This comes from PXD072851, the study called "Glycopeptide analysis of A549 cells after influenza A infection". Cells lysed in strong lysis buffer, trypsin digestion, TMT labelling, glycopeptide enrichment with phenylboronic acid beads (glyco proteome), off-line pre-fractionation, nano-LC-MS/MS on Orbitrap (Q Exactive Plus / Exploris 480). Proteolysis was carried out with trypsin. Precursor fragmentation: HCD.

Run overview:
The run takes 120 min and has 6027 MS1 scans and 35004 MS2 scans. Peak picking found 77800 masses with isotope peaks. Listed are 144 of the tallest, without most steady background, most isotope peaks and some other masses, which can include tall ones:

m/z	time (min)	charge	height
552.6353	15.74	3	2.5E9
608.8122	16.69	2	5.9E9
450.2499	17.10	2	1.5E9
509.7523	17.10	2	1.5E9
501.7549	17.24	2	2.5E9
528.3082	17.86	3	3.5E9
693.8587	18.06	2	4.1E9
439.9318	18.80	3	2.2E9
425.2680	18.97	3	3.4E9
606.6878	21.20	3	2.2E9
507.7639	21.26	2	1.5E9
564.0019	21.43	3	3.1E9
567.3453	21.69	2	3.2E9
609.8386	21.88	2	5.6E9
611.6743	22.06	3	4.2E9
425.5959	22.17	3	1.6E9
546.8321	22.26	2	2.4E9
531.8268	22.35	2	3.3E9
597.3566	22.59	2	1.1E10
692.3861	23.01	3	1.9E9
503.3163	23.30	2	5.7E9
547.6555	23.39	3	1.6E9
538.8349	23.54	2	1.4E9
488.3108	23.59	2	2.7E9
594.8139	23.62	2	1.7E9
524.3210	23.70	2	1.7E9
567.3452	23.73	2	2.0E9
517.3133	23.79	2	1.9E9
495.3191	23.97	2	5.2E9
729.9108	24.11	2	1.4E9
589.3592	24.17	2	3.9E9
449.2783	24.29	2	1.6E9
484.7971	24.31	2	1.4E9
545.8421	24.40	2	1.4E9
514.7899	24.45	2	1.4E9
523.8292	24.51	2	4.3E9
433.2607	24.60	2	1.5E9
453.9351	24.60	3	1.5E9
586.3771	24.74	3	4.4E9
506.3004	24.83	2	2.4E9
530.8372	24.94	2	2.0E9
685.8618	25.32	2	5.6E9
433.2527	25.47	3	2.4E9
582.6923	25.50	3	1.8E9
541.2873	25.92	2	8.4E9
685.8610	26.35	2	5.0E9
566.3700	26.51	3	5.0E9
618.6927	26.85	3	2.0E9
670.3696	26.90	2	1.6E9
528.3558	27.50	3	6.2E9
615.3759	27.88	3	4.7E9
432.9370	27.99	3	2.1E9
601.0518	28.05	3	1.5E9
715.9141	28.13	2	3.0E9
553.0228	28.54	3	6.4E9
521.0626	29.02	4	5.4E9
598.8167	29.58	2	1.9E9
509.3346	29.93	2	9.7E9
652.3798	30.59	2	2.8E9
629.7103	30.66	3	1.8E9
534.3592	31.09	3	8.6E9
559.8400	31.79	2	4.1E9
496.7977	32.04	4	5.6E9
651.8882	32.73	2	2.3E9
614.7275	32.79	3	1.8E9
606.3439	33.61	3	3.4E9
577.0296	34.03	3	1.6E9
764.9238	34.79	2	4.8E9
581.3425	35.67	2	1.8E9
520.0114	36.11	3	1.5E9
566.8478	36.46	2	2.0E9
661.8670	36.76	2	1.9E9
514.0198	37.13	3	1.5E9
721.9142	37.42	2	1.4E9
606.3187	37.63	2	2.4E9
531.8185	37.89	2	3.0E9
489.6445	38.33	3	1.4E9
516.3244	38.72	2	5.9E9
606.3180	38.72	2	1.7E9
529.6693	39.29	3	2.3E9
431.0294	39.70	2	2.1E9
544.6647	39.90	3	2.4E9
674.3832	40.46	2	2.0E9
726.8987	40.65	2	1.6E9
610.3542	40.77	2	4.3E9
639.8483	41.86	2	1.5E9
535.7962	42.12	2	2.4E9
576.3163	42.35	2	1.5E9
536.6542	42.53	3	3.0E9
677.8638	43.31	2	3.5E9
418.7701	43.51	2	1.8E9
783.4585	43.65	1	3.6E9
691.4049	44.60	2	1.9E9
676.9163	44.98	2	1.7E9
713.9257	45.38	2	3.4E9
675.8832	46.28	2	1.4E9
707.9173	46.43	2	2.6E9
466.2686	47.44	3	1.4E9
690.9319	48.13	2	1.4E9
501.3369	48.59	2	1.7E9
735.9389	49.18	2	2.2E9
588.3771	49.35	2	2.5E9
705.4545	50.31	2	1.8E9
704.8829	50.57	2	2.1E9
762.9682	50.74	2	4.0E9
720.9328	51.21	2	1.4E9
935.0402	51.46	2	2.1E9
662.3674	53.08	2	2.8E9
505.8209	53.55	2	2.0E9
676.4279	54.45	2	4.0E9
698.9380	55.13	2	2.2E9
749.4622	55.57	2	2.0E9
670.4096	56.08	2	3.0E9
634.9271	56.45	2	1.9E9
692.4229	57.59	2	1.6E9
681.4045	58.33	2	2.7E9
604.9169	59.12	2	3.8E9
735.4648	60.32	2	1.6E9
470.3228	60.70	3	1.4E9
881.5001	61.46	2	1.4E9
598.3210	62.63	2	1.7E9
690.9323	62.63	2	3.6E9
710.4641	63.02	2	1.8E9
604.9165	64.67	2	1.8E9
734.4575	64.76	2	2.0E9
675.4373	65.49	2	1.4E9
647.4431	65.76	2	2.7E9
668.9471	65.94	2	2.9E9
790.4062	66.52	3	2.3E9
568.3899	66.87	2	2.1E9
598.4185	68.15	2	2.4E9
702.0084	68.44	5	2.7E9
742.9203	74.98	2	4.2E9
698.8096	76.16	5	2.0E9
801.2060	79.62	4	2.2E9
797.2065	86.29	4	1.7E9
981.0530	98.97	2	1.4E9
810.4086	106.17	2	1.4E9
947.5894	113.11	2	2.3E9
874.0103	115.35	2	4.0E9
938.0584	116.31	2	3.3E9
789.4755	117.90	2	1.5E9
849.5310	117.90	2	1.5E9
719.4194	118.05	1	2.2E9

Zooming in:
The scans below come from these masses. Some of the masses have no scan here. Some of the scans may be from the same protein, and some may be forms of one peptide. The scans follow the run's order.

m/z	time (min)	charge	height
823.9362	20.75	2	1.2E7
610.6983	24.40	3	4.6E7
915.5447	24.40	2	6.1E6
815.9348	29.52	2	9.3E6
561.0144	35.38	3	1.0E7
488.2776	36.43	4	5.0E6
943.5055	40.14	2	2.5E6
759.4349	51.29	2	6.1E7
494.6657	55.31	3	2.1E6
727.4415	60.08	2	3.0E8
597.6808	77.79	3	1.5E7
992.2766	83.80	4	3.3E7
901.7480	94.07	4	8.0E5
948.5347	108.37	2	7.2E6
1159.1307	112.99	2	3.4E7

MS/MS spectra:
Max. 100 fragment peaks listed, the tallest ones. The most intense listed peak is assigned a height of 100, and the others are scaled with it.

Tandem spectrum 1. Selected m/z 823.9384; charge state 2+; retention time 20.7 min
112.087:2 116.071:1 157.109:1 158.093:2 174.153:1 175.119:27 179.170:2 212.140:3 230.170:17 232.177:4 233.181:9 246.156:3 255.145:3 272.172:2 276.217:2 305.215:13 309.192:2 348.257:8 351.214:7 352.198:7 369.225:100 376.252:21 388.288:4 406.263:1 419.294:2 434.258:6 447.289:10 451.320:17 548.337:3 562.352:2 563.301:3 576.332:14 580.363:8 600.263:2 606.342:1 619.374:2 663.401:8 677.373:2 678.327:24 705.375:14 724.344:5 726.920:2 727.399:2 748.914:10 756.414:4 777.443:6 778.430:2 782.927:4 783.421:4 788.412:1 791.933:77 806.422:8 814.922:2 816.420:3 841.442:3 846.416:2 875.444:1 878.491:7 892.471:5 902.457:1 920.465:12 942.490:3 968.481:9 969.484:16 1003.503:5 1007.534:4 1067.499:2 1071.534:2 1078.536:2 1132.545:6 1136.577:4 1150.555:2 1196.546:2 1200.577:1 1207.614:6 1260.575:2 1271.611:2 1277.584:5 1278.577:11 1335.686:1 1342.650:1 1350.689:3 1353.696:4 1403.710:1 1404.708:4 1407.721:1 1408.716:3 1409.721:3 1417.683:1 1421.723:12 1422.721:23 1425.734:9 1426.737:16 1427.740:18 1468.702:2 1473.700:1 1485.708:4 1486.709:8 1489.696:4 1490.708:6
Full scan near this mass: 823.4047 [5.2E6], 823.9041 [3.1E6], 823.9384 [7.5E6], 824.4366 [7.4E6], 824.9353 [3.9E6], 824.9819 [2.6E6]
Assignment: [TMTpro]-AAEETNM[Oxidation]EK[TMTpro] (high)
Assigned peaks: [(305.215, "whole tag"), (348.257, "a1"), (376.252, "b1"), (419.294, "a2"), (447.289, "b2"), (451.320, "y1"), (548.337, "a3"), (562.352, "y2-18"), (576.332, "b3"), (580.363, "y2"), (663.401, "y3-64"), (705.375, "b4"), (727.399, "y3"), (777.443, "y4-64"), (778.430, "a5"), (788.412, "b5-18"), (791.933, "p-64^2"), (806.422, "b5"), (814.922, "p-18^2"), (841.442, "y4"), (878.491, "y5-64"), (892.471, "a6"), (902.457, "b6-18"), (920.465, "b6"), (942.490, "y5"), (1003.503, "b7-64"), (1007.534, "y6-64"), (1067.499, "b7"), (1071.534, "y6"), (1132.545, "b8-64"), (1136.577, "y7-64"), (1196.546, "b8"), (1200.577, "y7"), (1207.614, "y8-64"), (1271.611, "y8")]
Another precursor seems to contribute: [TMTpro]-EEDPATGTGDPPR (2+), giving y1 175.119, y2 272.172, y3 369.225, b2 563.301, b3 678.327, b5 846.416, y10 968.481, b10 1277.584

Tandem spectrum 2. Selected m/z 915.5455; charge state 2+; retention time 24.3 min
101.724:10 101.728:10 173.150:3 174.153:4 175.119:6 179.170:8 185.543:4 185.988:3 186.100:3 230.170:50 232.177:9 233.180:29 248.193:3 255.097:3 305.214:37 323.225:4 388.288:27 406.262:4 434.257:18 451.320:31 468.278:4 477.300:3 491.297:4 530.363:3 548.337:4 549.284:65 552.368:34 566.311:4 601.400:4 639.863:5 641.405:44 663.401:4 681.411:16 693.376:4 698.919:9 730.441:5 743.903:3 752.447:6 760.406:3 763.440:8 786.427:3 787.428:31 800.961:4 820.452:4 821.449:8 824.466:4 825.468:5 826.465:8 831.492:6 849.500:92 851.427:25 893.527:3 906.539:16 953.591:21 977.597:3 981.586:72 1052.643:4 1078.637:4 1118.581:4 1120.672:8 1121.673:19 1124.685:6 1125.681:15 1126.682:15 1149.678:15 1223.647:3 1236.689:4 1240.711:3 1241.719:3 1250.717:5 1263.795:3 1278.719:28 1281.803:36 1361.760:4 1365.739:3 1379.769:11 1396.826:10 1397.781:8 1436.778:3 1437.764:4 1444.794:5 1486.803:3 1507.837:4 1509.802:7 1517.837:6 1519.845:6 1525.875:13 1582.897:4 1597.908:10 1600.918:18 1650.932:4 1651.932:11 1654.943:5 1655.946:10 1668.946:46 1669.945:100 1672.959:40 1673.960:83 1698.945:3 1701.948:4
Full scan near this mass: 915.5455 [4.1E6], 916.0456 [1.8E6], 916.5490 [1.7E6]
Assignment: [TMTpro]-EDK[TMTpro]PAETK[TMTpro] (very high)
Assigned peaks: [(305.214, "whole tag"), (406.262, "a1"), (434.257, "b1"), (451.320, "y1"), (549.284, "b2"), (552.368, "y2"), (601.400, "internal-K[TMTpro]PA"), (639.863, "b6^2"), (641.405, "y6^2"), (663.401, "y3-18"), (681.411, "y3"), (698.919, "y7^2"), (730.441, "internal-K[TMTpro]PAE"), (752.447, "y4"), (831.492, "y5-18"), (849.500, "y5"), (906.539, "p-18^2"), (953.591, "a3"), (981.586, "b3"), (1078.637, "b4"), (1149.678, "b5"), (1250.717, "a6"), (1263.795, "y6-18"), (1278.719, "b6"), (1281.803, "y6"), (1361.760, "b7-18"), (1379.769, "b7"), (1396.826, "y7")]

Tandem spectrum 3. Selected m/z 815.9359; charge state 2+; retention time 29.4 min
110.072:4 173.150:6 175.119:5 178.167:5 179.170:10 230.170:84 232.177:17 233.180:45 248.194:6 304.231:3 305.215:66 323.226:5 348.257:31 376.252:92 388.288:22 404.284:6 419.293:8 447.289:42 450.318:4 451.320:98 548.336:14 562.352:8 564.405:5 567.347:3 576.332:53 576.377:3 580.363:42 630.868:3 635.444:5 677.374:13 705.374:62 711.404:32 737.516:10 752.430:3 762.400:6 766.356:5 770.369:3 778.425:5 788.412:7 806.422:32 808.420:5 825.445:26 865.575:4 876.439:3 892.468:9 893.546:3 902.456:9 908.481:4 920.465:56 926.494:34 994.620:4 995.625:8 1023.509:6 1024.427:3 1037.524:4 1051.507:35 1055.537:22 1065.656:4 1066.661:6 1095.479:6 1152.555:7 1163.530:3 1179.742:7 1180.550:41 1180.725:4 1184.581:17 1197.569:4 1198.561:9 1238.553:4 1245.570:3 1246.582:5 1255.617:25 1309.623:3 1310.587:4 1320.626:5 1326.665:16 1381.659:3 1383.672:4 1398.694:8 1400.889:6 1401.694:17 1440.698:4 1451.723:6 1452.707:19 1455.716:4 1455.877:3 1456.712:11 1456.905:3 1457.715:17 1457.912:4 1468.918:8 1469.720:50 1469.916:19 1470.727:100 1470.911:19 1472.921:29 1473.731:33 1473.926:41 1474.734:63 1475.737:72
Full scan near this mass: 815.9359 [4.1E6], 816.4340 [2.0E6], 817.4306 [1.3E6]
Against scan 1, this peptide measures about 16.01 Da lighter. Shared peaks include scan 1's b1, b2, b3, b4, b5, b6, y1 and y2. Shifted by that mass: that scan's b7 to 1051.507, b8 to 1180.550, y3 to 711.404, y4 to 825.445, y5 to 926.494.
Assignment: [TMTpro]-AAEETNMEK[TMTpro] (very high)
Assigned peaks: [(305.215, "whole tag"), (348.257, "a1"), (376.252, "b1"), (419.293, "a2"), (447.289, "b2"), (451.320, "y1"), (548.336, "a3"), (562.352, "y2-18"), (576.332, "b3"), (580.363, "y2"), (705.374, "b4"), (711.404, "y3"), (778.425, "a5"), (788.412, "b5-18"), (806.422, "b5"), (808.420, "y4-17"), (825.445, "y4"), (892.468, "a6"), (902.456, "b6-18"), (908.481, "y5-18"), (920.465, "b6"), (926.494, "y5"), (1023.509, "a7"), (1037.524, "y6-18"), (1051.507, "b7"), (1055.537, "y6"), (1152.555, "a8"), (1163.530, "b8-17"), (1180.550, "b8"), (1184.581, "y7"), (1255.617, "y8")]

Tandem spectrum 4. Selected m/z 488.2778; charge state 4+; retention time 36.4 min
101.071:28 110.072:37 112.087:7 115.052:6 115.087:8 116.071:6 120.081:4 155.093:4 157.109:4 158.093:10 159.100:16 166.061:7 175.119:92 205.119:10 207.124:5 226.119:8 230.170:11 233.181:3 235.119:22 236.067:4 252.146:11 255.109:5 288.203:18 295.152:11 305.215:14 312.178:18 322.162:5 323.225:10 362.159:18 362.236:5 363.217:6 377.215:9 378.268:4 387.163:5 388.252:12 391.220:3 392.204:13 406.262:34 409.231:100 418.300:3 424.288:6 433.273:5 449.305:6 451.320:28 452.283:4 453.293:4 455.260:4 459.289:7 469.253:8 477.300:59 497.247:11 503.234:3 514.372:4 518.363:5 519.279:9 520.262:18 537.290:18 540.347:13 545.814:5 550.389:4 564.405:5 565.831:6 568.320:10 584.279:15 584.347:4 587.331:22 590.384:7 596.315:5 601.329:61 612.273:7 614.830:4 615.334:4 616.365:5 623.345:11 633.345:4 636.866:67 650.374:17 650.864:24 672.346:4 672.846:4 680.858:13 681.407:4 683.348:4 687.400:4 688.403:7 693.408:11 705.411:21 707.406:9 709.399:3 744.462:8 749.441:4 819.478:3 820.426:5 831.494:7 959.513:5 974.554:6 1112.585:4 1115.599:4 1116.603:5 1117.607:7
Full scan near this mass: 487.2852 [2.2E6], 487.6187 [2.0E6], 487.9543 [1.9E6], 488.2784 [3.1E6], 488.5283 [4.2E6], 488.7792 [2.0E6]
Assignment: [TMTpro]-TALDDRPQVLQPHR (very high)
Assigned peaks: [(101.071, "immonium Q"), (110.072, "immonium H"), (112.087, "immonium R-17"), (157.109, "y1-18"), (158.093, "y1-17"), (175.119, "y1"), (205.119, "y3^2"), (207.124, "internal-PH-28"), (226.119, "internal-PQ"), (235.119, "internal-PH"), (295.152, "y2-17"), (305.215, "whole tag"), (312.178, "y2"), (378.268, "a1"), (387.163, "internal-DDR"), (391.220, "y3-18"), (392.204, "y3-17"), (406.262, "b1"), (409.231, "y3"), (449.305, "a2"), (459.289, "b2-18"), (477.300, "b2"), (497.247, "internal-DRPQ"), (519.279, "y4-18"), (520.262, "y4-17"), (537.290, "y4"), (565.831, "y9^2"), (590.384, "b3"), (601.329, "b8^2"), (614.830, "y10-17^2"), (615.334, "y10-17^2 M+1"), (623.345, "y10^2"), (633.345, "y5-17"), (650.374, "y5"), (650.864, "b9^2"), (672.346, "y11-17^2"), (672.846, "y11-17^2 M+1"), (680.858, "y11^2"), (687.400, "b4-18"), (705.411, "b4"), (707.406, "b10^2"), (749.441, "y6"), (959.513, "b6-17"), (974.554, "y8")]

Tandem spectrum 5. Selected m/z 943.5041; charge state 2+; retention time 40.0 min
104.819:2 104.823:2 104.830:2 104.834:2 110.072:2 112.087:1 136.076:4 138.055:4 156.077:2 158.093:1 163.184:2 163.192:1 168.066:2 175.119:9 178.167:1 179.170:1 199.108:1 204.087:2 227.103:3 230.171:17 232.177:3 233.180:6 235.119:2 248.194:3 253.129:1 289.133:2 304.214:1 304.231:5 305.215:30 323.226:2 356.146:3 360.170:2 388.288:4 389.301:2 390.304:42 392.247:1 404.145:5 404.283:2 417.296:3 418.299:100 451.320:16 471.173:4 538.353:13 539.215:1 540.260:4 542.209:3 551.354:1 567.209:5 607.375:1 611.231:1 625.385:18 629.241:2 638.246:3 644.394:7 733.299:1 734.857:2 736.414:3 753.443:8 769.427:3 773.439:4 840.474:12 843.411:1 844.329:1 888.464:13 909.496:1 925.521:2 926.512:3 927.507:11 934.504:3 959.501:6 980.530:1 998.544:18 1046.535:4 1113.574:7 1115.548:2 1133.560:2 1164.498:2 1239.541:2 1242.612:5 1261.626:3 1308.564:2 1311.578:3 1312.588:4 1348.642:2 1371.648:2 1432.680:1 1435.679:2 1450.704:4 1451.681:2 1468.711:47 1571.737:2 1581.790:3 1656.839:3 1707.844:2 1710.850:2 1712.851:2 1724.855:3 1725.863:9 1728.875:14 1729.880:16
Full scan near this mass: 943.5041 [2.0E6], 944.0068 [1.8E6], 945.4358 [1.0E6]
Assignment: [TMTpro]-LPEEDASSQSSK[TMTpro] (very high)
Assigned peaks: [(199.108, "internal-PE-28"), (227.103, "internal-PE"), (305.215, "whole tag"), (356.146, "internal-PEE"), (390.304, "a1"), (418.299, "b1"), (451.320, "y1"), (471.173, "internal-PEED"), (538.353, "y2"), (542.209, "internal-PEEDA"), (607.375, "y3-18"), (625.385, "y3"), (629.241, "internal-PEEDAS"), (644.394, "b3"), (734.857, "y11^2"), (736.414, "y4-17"), (753.443, "y4"), (773.439, "b4"), (840.474, "y5"), (888.464, "b5"), (909.496, "y6-18"), (927.507, "y6"), (934.504, "p-18^2"), (959.501, "b6"), (980.530, "y7-18"), (998.544, "y7"), (1046.535, "b7"), (1113.574, "y8"), (1115.548, "b8-18"), (1133.560, "b8"), (1242.612, "y9"), (1261.626, "b9"), (1371.648, "y10"), (1435.679, "b11"), (1450.704, "y11-18"), (1451.681, "y11-17"), (1468.711, "y11")]

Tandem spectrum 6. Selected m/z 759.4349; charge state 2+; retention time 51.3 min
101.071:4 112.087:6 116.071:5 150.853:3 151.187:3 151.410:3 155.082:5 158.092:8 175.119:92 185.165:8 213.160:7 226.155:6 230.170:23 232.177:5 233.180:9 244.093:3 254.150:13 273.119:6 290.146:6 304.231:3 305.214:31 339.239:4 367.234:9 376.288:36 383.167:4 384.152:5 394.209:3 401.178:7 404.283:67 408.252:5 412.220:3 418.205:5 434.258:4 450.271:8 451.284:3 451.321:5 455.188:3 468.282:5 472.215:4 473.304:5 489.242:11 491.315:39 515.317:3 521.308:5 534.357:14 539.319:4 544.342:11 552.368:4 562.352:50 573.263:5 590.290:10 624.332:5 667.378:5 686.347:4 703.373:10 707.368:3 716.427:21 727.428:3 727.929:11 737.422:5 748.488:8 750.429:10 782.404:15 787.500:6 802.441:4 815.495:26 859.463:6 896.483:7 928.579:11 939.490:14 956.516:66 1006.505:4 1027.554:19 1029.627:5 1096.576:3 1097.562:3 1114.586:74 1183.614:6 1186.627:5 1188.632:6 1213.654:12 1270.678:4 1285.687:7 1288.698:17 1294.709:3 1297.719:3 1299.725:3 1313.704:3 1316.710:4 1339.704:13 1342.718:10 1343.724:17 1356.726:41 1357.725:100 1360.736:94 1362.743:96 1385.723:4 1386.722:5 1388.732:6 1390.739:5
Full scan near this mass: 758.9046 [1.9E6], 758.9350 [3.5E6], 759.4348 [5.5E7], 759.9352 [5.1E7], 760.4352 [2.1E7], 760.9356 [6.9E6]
Assignment: [TMTpro]-VSAPGVLTAQDR (very high)
Assigned peaks: [(101.071, "immonium Q"), (112.087, "immonium R-17"), (155.082, "internal-PG"), (158.092, "y1-17"), (175.119, "y1"), (185.165, "internal-VL-28"), (213.160, "internal-VL"), (244.093, "internal-QD"), (254.150, "internal-PGV"), (273.119, "y2-17"), (290.146, "y2"), (305.214, "whole tag"), (367.234, "internal-PGVL"), (376.288, "a1"), (401.178, "y3-17"), (404.283, "b1"), (418.205, "y3"), (468.282, "internal-PGVLT"), (472.215, "y4-17"), (473.304, "b2-18"), (489.242, "y4"), (491.315, "b2"), (534.357, "a3"), (539.319, "internal-PGVLTA"), (544.342, "b3-18"), (562.352, "b3"), (573.263, "y5-17"), (590.290, "y5"), (686.347, "y6-17"), (703.373, "y6"), (716.427, "b5"), (750.429, "p-18^2"), (787.500, "a6"), (802.441, "y7"), (815.495, "b6"), (859.463, "y8"), (928.579, "b7"), (939.490, "y9-17"), (956.516, "y9"), (1027.554, "y10"), (1029.627, "b8"), (1096.576, "y11-18"), (1097.562, "y11-17"), (1114.586, "y11")]

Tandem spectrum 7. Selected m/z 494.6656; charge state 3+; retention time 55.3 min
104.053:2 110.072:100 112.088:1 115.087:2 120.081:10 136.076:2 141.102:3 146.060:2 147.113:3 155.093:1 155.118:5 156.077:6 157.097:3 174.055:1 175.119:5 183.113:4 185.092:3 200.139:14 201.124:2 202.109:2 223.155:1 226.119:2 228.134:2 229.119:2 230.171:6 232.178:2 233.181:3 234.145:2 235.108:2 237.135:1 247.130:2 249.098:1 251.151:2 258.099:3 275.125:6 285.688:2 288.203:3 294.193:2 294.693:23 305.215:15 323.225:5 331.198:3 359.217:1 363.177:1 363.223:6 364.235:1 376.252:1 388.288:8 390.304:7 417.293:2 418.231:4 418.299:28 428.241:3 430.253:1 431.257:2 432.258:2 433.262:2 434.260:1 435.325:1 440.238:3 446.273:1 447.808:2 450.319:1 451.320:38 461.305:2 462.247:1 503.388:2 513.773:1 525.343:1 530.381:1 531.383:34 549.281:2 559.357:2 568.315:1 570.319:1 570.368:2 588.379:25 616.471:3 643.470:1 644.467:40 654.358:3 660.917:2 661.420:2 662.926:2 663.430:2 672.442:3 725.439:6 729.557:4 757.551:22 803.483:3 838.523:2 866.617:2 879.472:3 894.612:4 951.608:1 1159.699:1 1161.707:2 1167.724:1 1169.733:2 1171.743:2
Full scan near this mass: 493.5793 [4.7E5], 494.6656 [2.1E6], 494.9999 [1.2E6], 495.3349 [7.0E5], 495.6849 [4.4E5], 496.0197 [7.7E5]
Assignment: [TMTpro]-LILLHHK[TMTpro] (very high)
Assigned peaks: [(110.072, "immonium H"), (223.155, "internal-LH-28"), (247.130, "internal-HH-28"), (251.151, "internal-LH"), (275.125, "internal-HH"), (294.693, "y2^2"), (305.215, "whole tag"), (363.223, "y3^2"), (364.235, "internal-LLH"), (390.304, "a1"), (418.299, "b1"), (447.808, "b5^2"), (451.320, "y1"), (503.388, "a2"), (531.383, "b2"), (570.368, "y2-18"), (588.379, "y2"), (616.471, "a3"), (644.467, "b3"), (725.439, "y3"), (729.557, "a4"), (757.551, "b4"), (838.523, "y4"), (866.617, "a5"), (894.612, "b5"), (951.608, "y5")]

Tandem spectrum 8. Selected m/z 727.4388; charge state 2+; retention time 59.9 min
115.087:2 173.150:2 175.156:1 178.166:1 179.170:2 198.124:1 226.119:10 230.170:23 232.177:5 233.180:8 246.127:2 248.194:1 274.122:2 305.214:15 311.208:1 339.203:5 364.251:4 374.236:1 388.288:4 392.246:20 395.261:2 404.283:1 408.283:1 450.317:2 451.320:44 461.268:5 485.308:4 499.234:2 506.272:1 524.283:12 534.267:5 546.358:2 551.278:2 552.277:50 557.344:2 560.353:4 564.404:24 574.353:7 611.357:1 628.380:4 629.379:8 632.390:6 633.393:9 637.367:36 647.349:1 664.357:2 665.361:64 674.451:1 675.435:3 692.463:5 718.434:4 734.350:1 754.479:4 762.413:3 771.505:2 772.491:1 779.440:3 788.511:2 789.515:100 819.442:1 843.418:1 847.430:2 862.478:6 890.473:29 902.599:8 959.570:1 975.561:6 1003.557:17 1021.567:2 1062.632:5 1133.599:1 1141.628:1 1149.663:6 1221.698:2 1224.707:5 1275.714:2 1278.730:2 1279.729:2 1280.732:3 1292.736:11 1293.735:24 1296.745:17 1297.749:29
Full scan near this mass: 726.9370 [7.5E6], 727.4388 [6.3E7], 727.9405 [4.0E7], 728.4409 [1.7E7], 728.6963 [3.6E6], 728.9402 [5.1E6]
Assignment: [TMTpro]-SC[Carbamidomethyl]LPQIK[TMTpro] (very high)
Assigned peaks: [(198.124, "internal-PQ-28"), (226.119, "internal-PQ"), (246.127, "internal-C[Carbamidomethyl]L-28"), (274.122, "internal-C[Carbamidomethyl]L"), (305.214, "whole tag"), (339.203, "internal-LPQ"), (364.251, "a1"), (392.246, "b1"), (395.261, "y4^2"), (451.320, "y1"), (499.234, "internal-C[Carbamidomethyl]LPQ"), (524.283, "a2"), (534.267, "b2-18"), (552.277, "b2"), (564.404, "y2"), (637.367, "a3"), (647.349, "b3-18"), (665.361, "b3"), (674.451, "y3-18"), (675.435, "y3-17"), (692.463, "y3"), (718.434, "p-18^2"), (762.413, "b4"), (771.505, "y4-18"), (772.491, "y4-17"), (789.515, "y4"), (862.478, "a5"), (890.473, "b5"), (902.599, "y5"), (975.561, "a6"), (1003.557, "b6"), (1062.632, "y6")]

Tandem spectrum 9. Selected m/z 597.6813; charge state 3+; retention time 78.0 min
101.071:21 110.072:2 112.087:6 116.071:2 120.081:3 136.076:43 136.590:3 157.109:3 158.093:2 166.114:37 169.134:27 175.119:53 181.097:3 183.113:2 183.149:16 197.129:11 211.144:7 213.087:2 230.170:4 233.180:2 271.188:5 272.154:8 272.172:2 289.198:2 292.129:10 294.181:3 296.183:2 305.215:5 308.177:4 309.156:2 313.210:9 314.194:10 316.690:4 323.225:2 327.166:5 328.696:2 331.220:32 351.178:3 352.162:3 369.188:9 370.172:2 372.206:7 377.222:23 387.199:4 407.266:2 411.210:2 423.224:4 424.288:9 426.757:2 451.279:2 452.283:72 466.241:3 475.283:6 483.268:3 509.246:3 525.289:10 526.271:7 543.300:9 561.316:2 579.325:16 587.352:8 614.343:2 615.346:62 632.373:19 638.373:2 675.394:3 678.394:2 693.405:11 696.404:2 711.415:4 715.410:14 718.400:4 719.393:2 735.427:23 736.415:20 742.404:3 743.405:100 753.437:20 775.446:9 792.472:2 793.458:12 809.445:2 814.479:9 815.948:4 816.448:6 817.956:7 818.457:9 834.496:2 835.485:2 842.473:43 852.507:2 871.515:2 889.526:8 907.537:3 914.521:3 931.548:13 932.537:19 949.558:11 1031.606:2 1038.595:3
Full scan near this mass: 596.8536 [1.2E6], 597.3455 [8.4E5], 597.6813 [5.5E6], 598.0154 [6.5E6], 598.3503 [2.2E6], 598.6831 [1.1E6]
Assignment: [TMTpro]-FYQVPVPLPDRR (very high)
Assigned peaks: [(101.071, "immonium Q"), (112.087, "immonium R-17"), (120.081, "immonium F"), (136.076, "immonium Y"), (157.109, "y1-18"), (158.093, "y1-17"), (166.114, "y2^2"), (169.134, "internal-VP-28"), (175.119, "y1"), (183.149, "internal-PL-28"), (197.129, "internal-VP"), (211.144, "internal-PL"), (213.087, "internal-PD"), (272.154, "y4^2"), (292.129, "internal-YQ"), (294.181, "internal-PVP"), (305.215, "whole tag"), (313.210, "y2-18"), (314.194, "y2-17"), (328.696, "y5^2"), (331.220, "y2"), (369.188, "internal-PDR"), (377.222, "y6^2"), (407.266, "internal-PVPL"), (423.224, "internal-PLPD"), (424.288, "a1"), (426.757, "y7^2"), (452.283, "b1"), (475.283, "y8^2"), (525.289, "y4-18"), (526.271, "y4-17"), (543.300, "y4"), (579.325, "internal-PLPDR"), (587.352, "a2"), (615.346, "b2"), (638.373, "y5-18"), (715.410, "a3"), (735.427, "y6-18"), (736.415, "y6-17"), (743.405, "b3"), (753.437, "y6"), (814.479, "a4"), (834.496, "y7-18"), (835.485, "y7-17"), (842.473, "b4"), (852.507, "y7"), (931.548, "y8-18"), (932.537, "y8-17"), (949.558, "y8"), (1031.606, "y9-17"), (1038.595, "b6")]

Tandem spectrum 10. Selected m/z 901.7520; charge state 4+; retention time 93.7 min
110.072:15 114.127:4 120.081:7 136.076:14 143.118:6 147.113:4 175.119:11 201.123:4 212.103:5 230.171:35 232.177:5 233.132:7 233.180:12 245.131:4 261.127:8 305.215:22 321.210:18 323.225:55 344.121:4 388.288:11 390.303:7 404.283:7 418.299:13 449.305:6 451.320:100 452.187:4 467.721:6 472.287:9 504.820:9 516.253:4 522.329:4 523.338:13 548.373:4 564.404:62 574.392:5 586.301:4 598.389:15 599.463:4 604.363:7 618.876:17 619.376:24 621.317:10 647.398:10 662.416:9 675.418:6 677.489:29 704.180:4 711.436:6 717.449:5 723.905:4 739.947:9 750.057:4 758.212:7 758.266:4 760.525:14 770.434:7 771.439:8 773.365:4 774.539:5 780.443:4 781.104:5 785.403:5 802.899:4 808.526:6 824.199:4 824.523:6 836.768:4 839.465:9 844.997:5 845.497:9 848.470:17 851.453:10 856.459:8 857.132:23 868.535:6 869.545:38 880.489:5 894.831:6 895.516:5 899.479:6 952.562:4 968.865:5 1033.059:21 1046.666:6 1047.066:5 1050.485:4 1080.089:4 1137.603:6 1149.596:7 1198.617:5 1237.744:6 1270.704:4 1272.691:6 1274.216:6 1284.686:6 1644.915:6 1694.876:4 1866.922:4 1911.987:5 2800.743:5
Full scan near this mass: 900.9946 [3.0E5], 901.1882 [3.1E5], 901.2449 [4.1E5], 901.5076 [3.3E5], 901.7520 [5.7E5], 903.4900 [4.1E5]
Assignment: unassigned

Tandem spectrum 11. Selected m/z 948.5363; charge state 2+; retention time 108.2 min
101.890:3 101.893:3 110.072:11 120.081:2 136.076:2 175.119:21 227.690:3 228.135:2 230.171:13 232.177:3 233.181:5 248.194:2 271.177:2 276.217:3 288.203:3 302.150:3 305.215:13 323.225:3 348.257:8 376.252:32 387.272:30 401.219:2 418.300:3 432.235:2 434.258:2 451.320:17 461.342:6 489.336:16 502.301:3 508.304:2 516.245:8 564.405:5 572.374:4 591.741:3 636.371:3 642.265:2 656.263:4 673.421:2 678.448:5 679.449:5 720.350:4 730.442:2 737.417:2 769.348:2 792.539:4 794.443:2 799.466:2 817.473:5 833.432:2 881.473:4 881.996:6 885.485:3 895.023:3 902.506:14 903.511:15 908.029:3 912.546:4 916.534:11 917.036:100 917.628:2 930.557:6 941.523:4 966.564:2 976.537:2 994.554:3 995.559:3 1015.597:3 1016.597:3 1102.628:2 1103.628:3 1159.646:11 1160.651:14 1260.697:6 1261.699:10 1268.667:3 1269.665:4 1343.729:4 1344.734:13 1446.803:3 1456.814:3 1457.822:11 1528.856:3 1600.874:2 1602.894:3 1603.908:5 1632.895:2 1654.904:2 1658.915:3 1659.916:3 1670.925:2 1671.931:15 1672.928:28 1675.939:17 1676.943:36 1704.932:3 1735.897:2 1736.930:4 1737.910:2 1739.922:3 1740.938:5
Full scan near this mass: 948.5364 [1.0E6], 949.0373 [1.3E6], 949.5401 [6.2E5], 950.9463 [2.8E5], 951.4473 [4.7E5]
Assignment: [TMTpro]-ALM[Oxidation]TGSLPGFVDVIR (very high)
Assigned peaks: [(120.081, "immonium F"), (175.119, "y1"), (271.177, "y2-17"), (288.203, "y2"), (302.150, "internal-PGF"), (305.215, "whole tag"), (348.257, "a1"), (376.252, "b1"), (387.272, "y3"), (401.219, "internal-PGFV"), (461.342, "a2"), (489.336, "b2"), (502.301, "y4"), (508.304, "y9^2"), (516.245, "internal-PGFVD"), (572.374, "b3-64"), (636.371, "b3"), (673.421, "b4-64"), (730.442, "b5-64"), (737.417, "b4"), (794.443, "b5"), (817.473, "b6-64"), (881.473, "b6"), (885.485, "y8-17"), (902.506, "y8"), (903.511, "y8 M+1"), (916.534, "p-64^2"), (930.557, "b7-64"), (966.564, "a7"), (994.554, "b7"), (995.559, "b7 M+1"), (1015.597, "y9"), (1016.597, "y9 M+1"), (1102.628, "y10"), (1159.646, "y11"), (1160.651, "y11 M+1"), (1260.697, "y12"), (1343.729, "y13-64"), (1456.814, "y14-64")]

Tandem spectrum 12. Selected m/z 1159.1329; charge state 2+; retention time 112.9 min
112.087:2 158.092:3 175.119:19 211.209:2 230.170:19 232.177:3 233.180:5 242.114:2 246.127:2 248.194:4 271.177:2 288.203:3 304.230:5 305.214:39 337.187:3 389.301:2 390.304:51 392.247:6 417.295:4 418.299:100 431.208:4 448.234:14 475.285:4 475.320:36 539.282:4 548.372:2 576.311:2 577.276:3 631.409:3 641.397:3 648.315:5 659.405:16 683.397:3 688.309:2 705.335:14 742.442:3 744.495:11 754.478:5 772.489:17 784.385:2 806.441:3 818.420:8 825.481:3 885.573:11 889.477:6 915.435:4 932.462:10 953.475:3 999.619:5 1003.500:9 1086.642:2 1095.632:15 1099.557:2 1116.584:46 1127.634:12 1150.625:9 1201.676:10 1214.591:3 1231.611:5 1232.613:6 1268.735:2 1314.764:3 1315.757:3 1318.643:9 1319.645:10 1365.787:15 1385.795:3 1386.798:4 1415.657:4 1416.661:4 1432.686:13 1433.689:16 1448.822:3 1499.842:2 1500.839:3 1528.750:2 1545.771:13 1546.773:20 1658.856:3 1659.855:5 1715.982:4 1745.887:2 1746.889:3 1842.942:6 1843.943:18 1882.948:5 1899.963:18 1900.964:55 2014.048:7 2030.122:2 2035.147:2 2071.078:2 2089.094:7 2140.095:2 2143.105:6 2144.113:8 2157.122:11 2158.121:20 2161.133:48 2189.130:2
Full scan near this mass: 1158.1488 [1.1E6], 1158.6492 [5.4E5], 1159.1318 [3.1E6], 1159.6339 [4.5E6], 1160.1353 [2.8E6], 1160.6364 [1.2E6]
Assignment: [TMTpro]-IGPSILNSDLANLGAEC[Carbamidomethyl]LR (very high)
Assigned peaks: [(112.087, "immonium R-17"), (158.092, "y1-17"), (175.119, "y1"), (242.114, "internal-GPS"), (271.177, "y2-17"), (288.203, "y2"), (305.214, "whole tag"), (390.304, "a1"), (418.299, "b1"), (431.208, "y3-17"), (448.234, "y3"), (475.320, "b2"), (577.276, "y4"), (631.409, "a4"), (641.397, "b4-18"), (648.315, "y5"), (659.405, "b4"), (688.309, "y6-17"), (705.335, "y6"), (744.495, "a5"), (754.478, "b5-18"), (772.489, "b5"), (818.420, "y7"), (885.573, "b6"), (915.435, "y8-17"), (932.462, "y8"), (999.619, "b7"), (1003.500, "y9"), (1086.642, "b8"), (1099.557, "y10-17"), (1116.584, "y10"), (1150.625, "p-17^2"), (1201.676, "b9"), (1214.591, "y11-17"), (1231.611, "y11"), (1232.613, "y11 M+1"), (1314.764, "b10"), (1315.757, "b10 M+1"), (1318.643, "y12"), (1319.645, "y12 M+1"), (1385.795, "b11"), (1386.798, "b11 M+1"), (1415.657, "y13-17"), (1416.661, "y13-17 M+1"), (1432.686, "y13"), (1433.689, "y13 M+1"), (1499.842, "b12"), (1500.839, "b12 M+1"), (1528.750, "y14-17"), (1545.771, "y14"), (1546.773, "y14 M+1"), (1658.856, "y15"), (1745.887, "y16"), (1746.889, "y16 M+1"), (1842.942, "y17"), (1882.948, "y18-17"), (1899.963, "y18")]

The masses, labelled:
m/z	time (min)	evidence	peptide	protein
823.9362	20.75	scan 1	[TMTpro]-AAEETNM[Oxidation]EK[TMTpro]	LIMA1
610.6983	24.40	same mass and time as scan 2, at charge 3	[TMTpro]-EDK[TMTpro]PAETK[TMTpro]	LIMA1
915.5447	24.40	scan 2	[TMTpro]-EDK[TMTpro]PAETK[TMTpro]	LIMA1
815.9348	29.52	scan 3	[TMTpro]-AAEETNMEK[TMTpro]	LIMA1
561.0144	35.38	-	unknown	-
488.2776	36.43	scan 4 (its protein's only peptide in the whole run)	[TMTpro]-TALDDRPQVLQPHR	ZBTB21 (rests on one peptide)
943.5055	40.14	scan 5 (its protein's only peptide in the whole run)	[TMTpro]-LPEEDASSQSSK[TMTpro]	HELB (rests on one peptide)
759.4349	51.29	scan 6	[TMTpro]-VSAPGVLTAQDR	TNKS1BP1
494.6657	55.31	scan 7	[TMTpro]-LILLHHK[TMTpro]	ARID1A
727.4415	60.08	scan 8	[TMTpro]-SC[Carbamidomethyl]LPQIK[TMTpro]	CPNE3
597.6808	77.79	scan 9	[TMTpro]-FYQVPVPLPDRR	MRPS7
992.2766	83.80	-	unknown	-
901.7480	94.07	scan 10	unknown	-
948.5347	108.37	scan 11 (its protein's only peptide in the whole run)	[TMTpro]-ALM[Oxidation]TGSLPGFVDVIR	PIGG (rests on one peptide)
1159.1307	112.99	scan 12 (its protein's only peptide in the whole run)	[TMTpro]-IGPSILNSDLANLGAEC[Carbamidomethyl]LR	RPE (rests on one peptide)

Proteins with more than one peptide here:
- Scans 1, 2 and 3: 2 peptides of LIM domain and actin-binding protein 1 (LIMA1, Q9UHB6). These scans cover residues 44-52 and 519-526 of its 759 residues.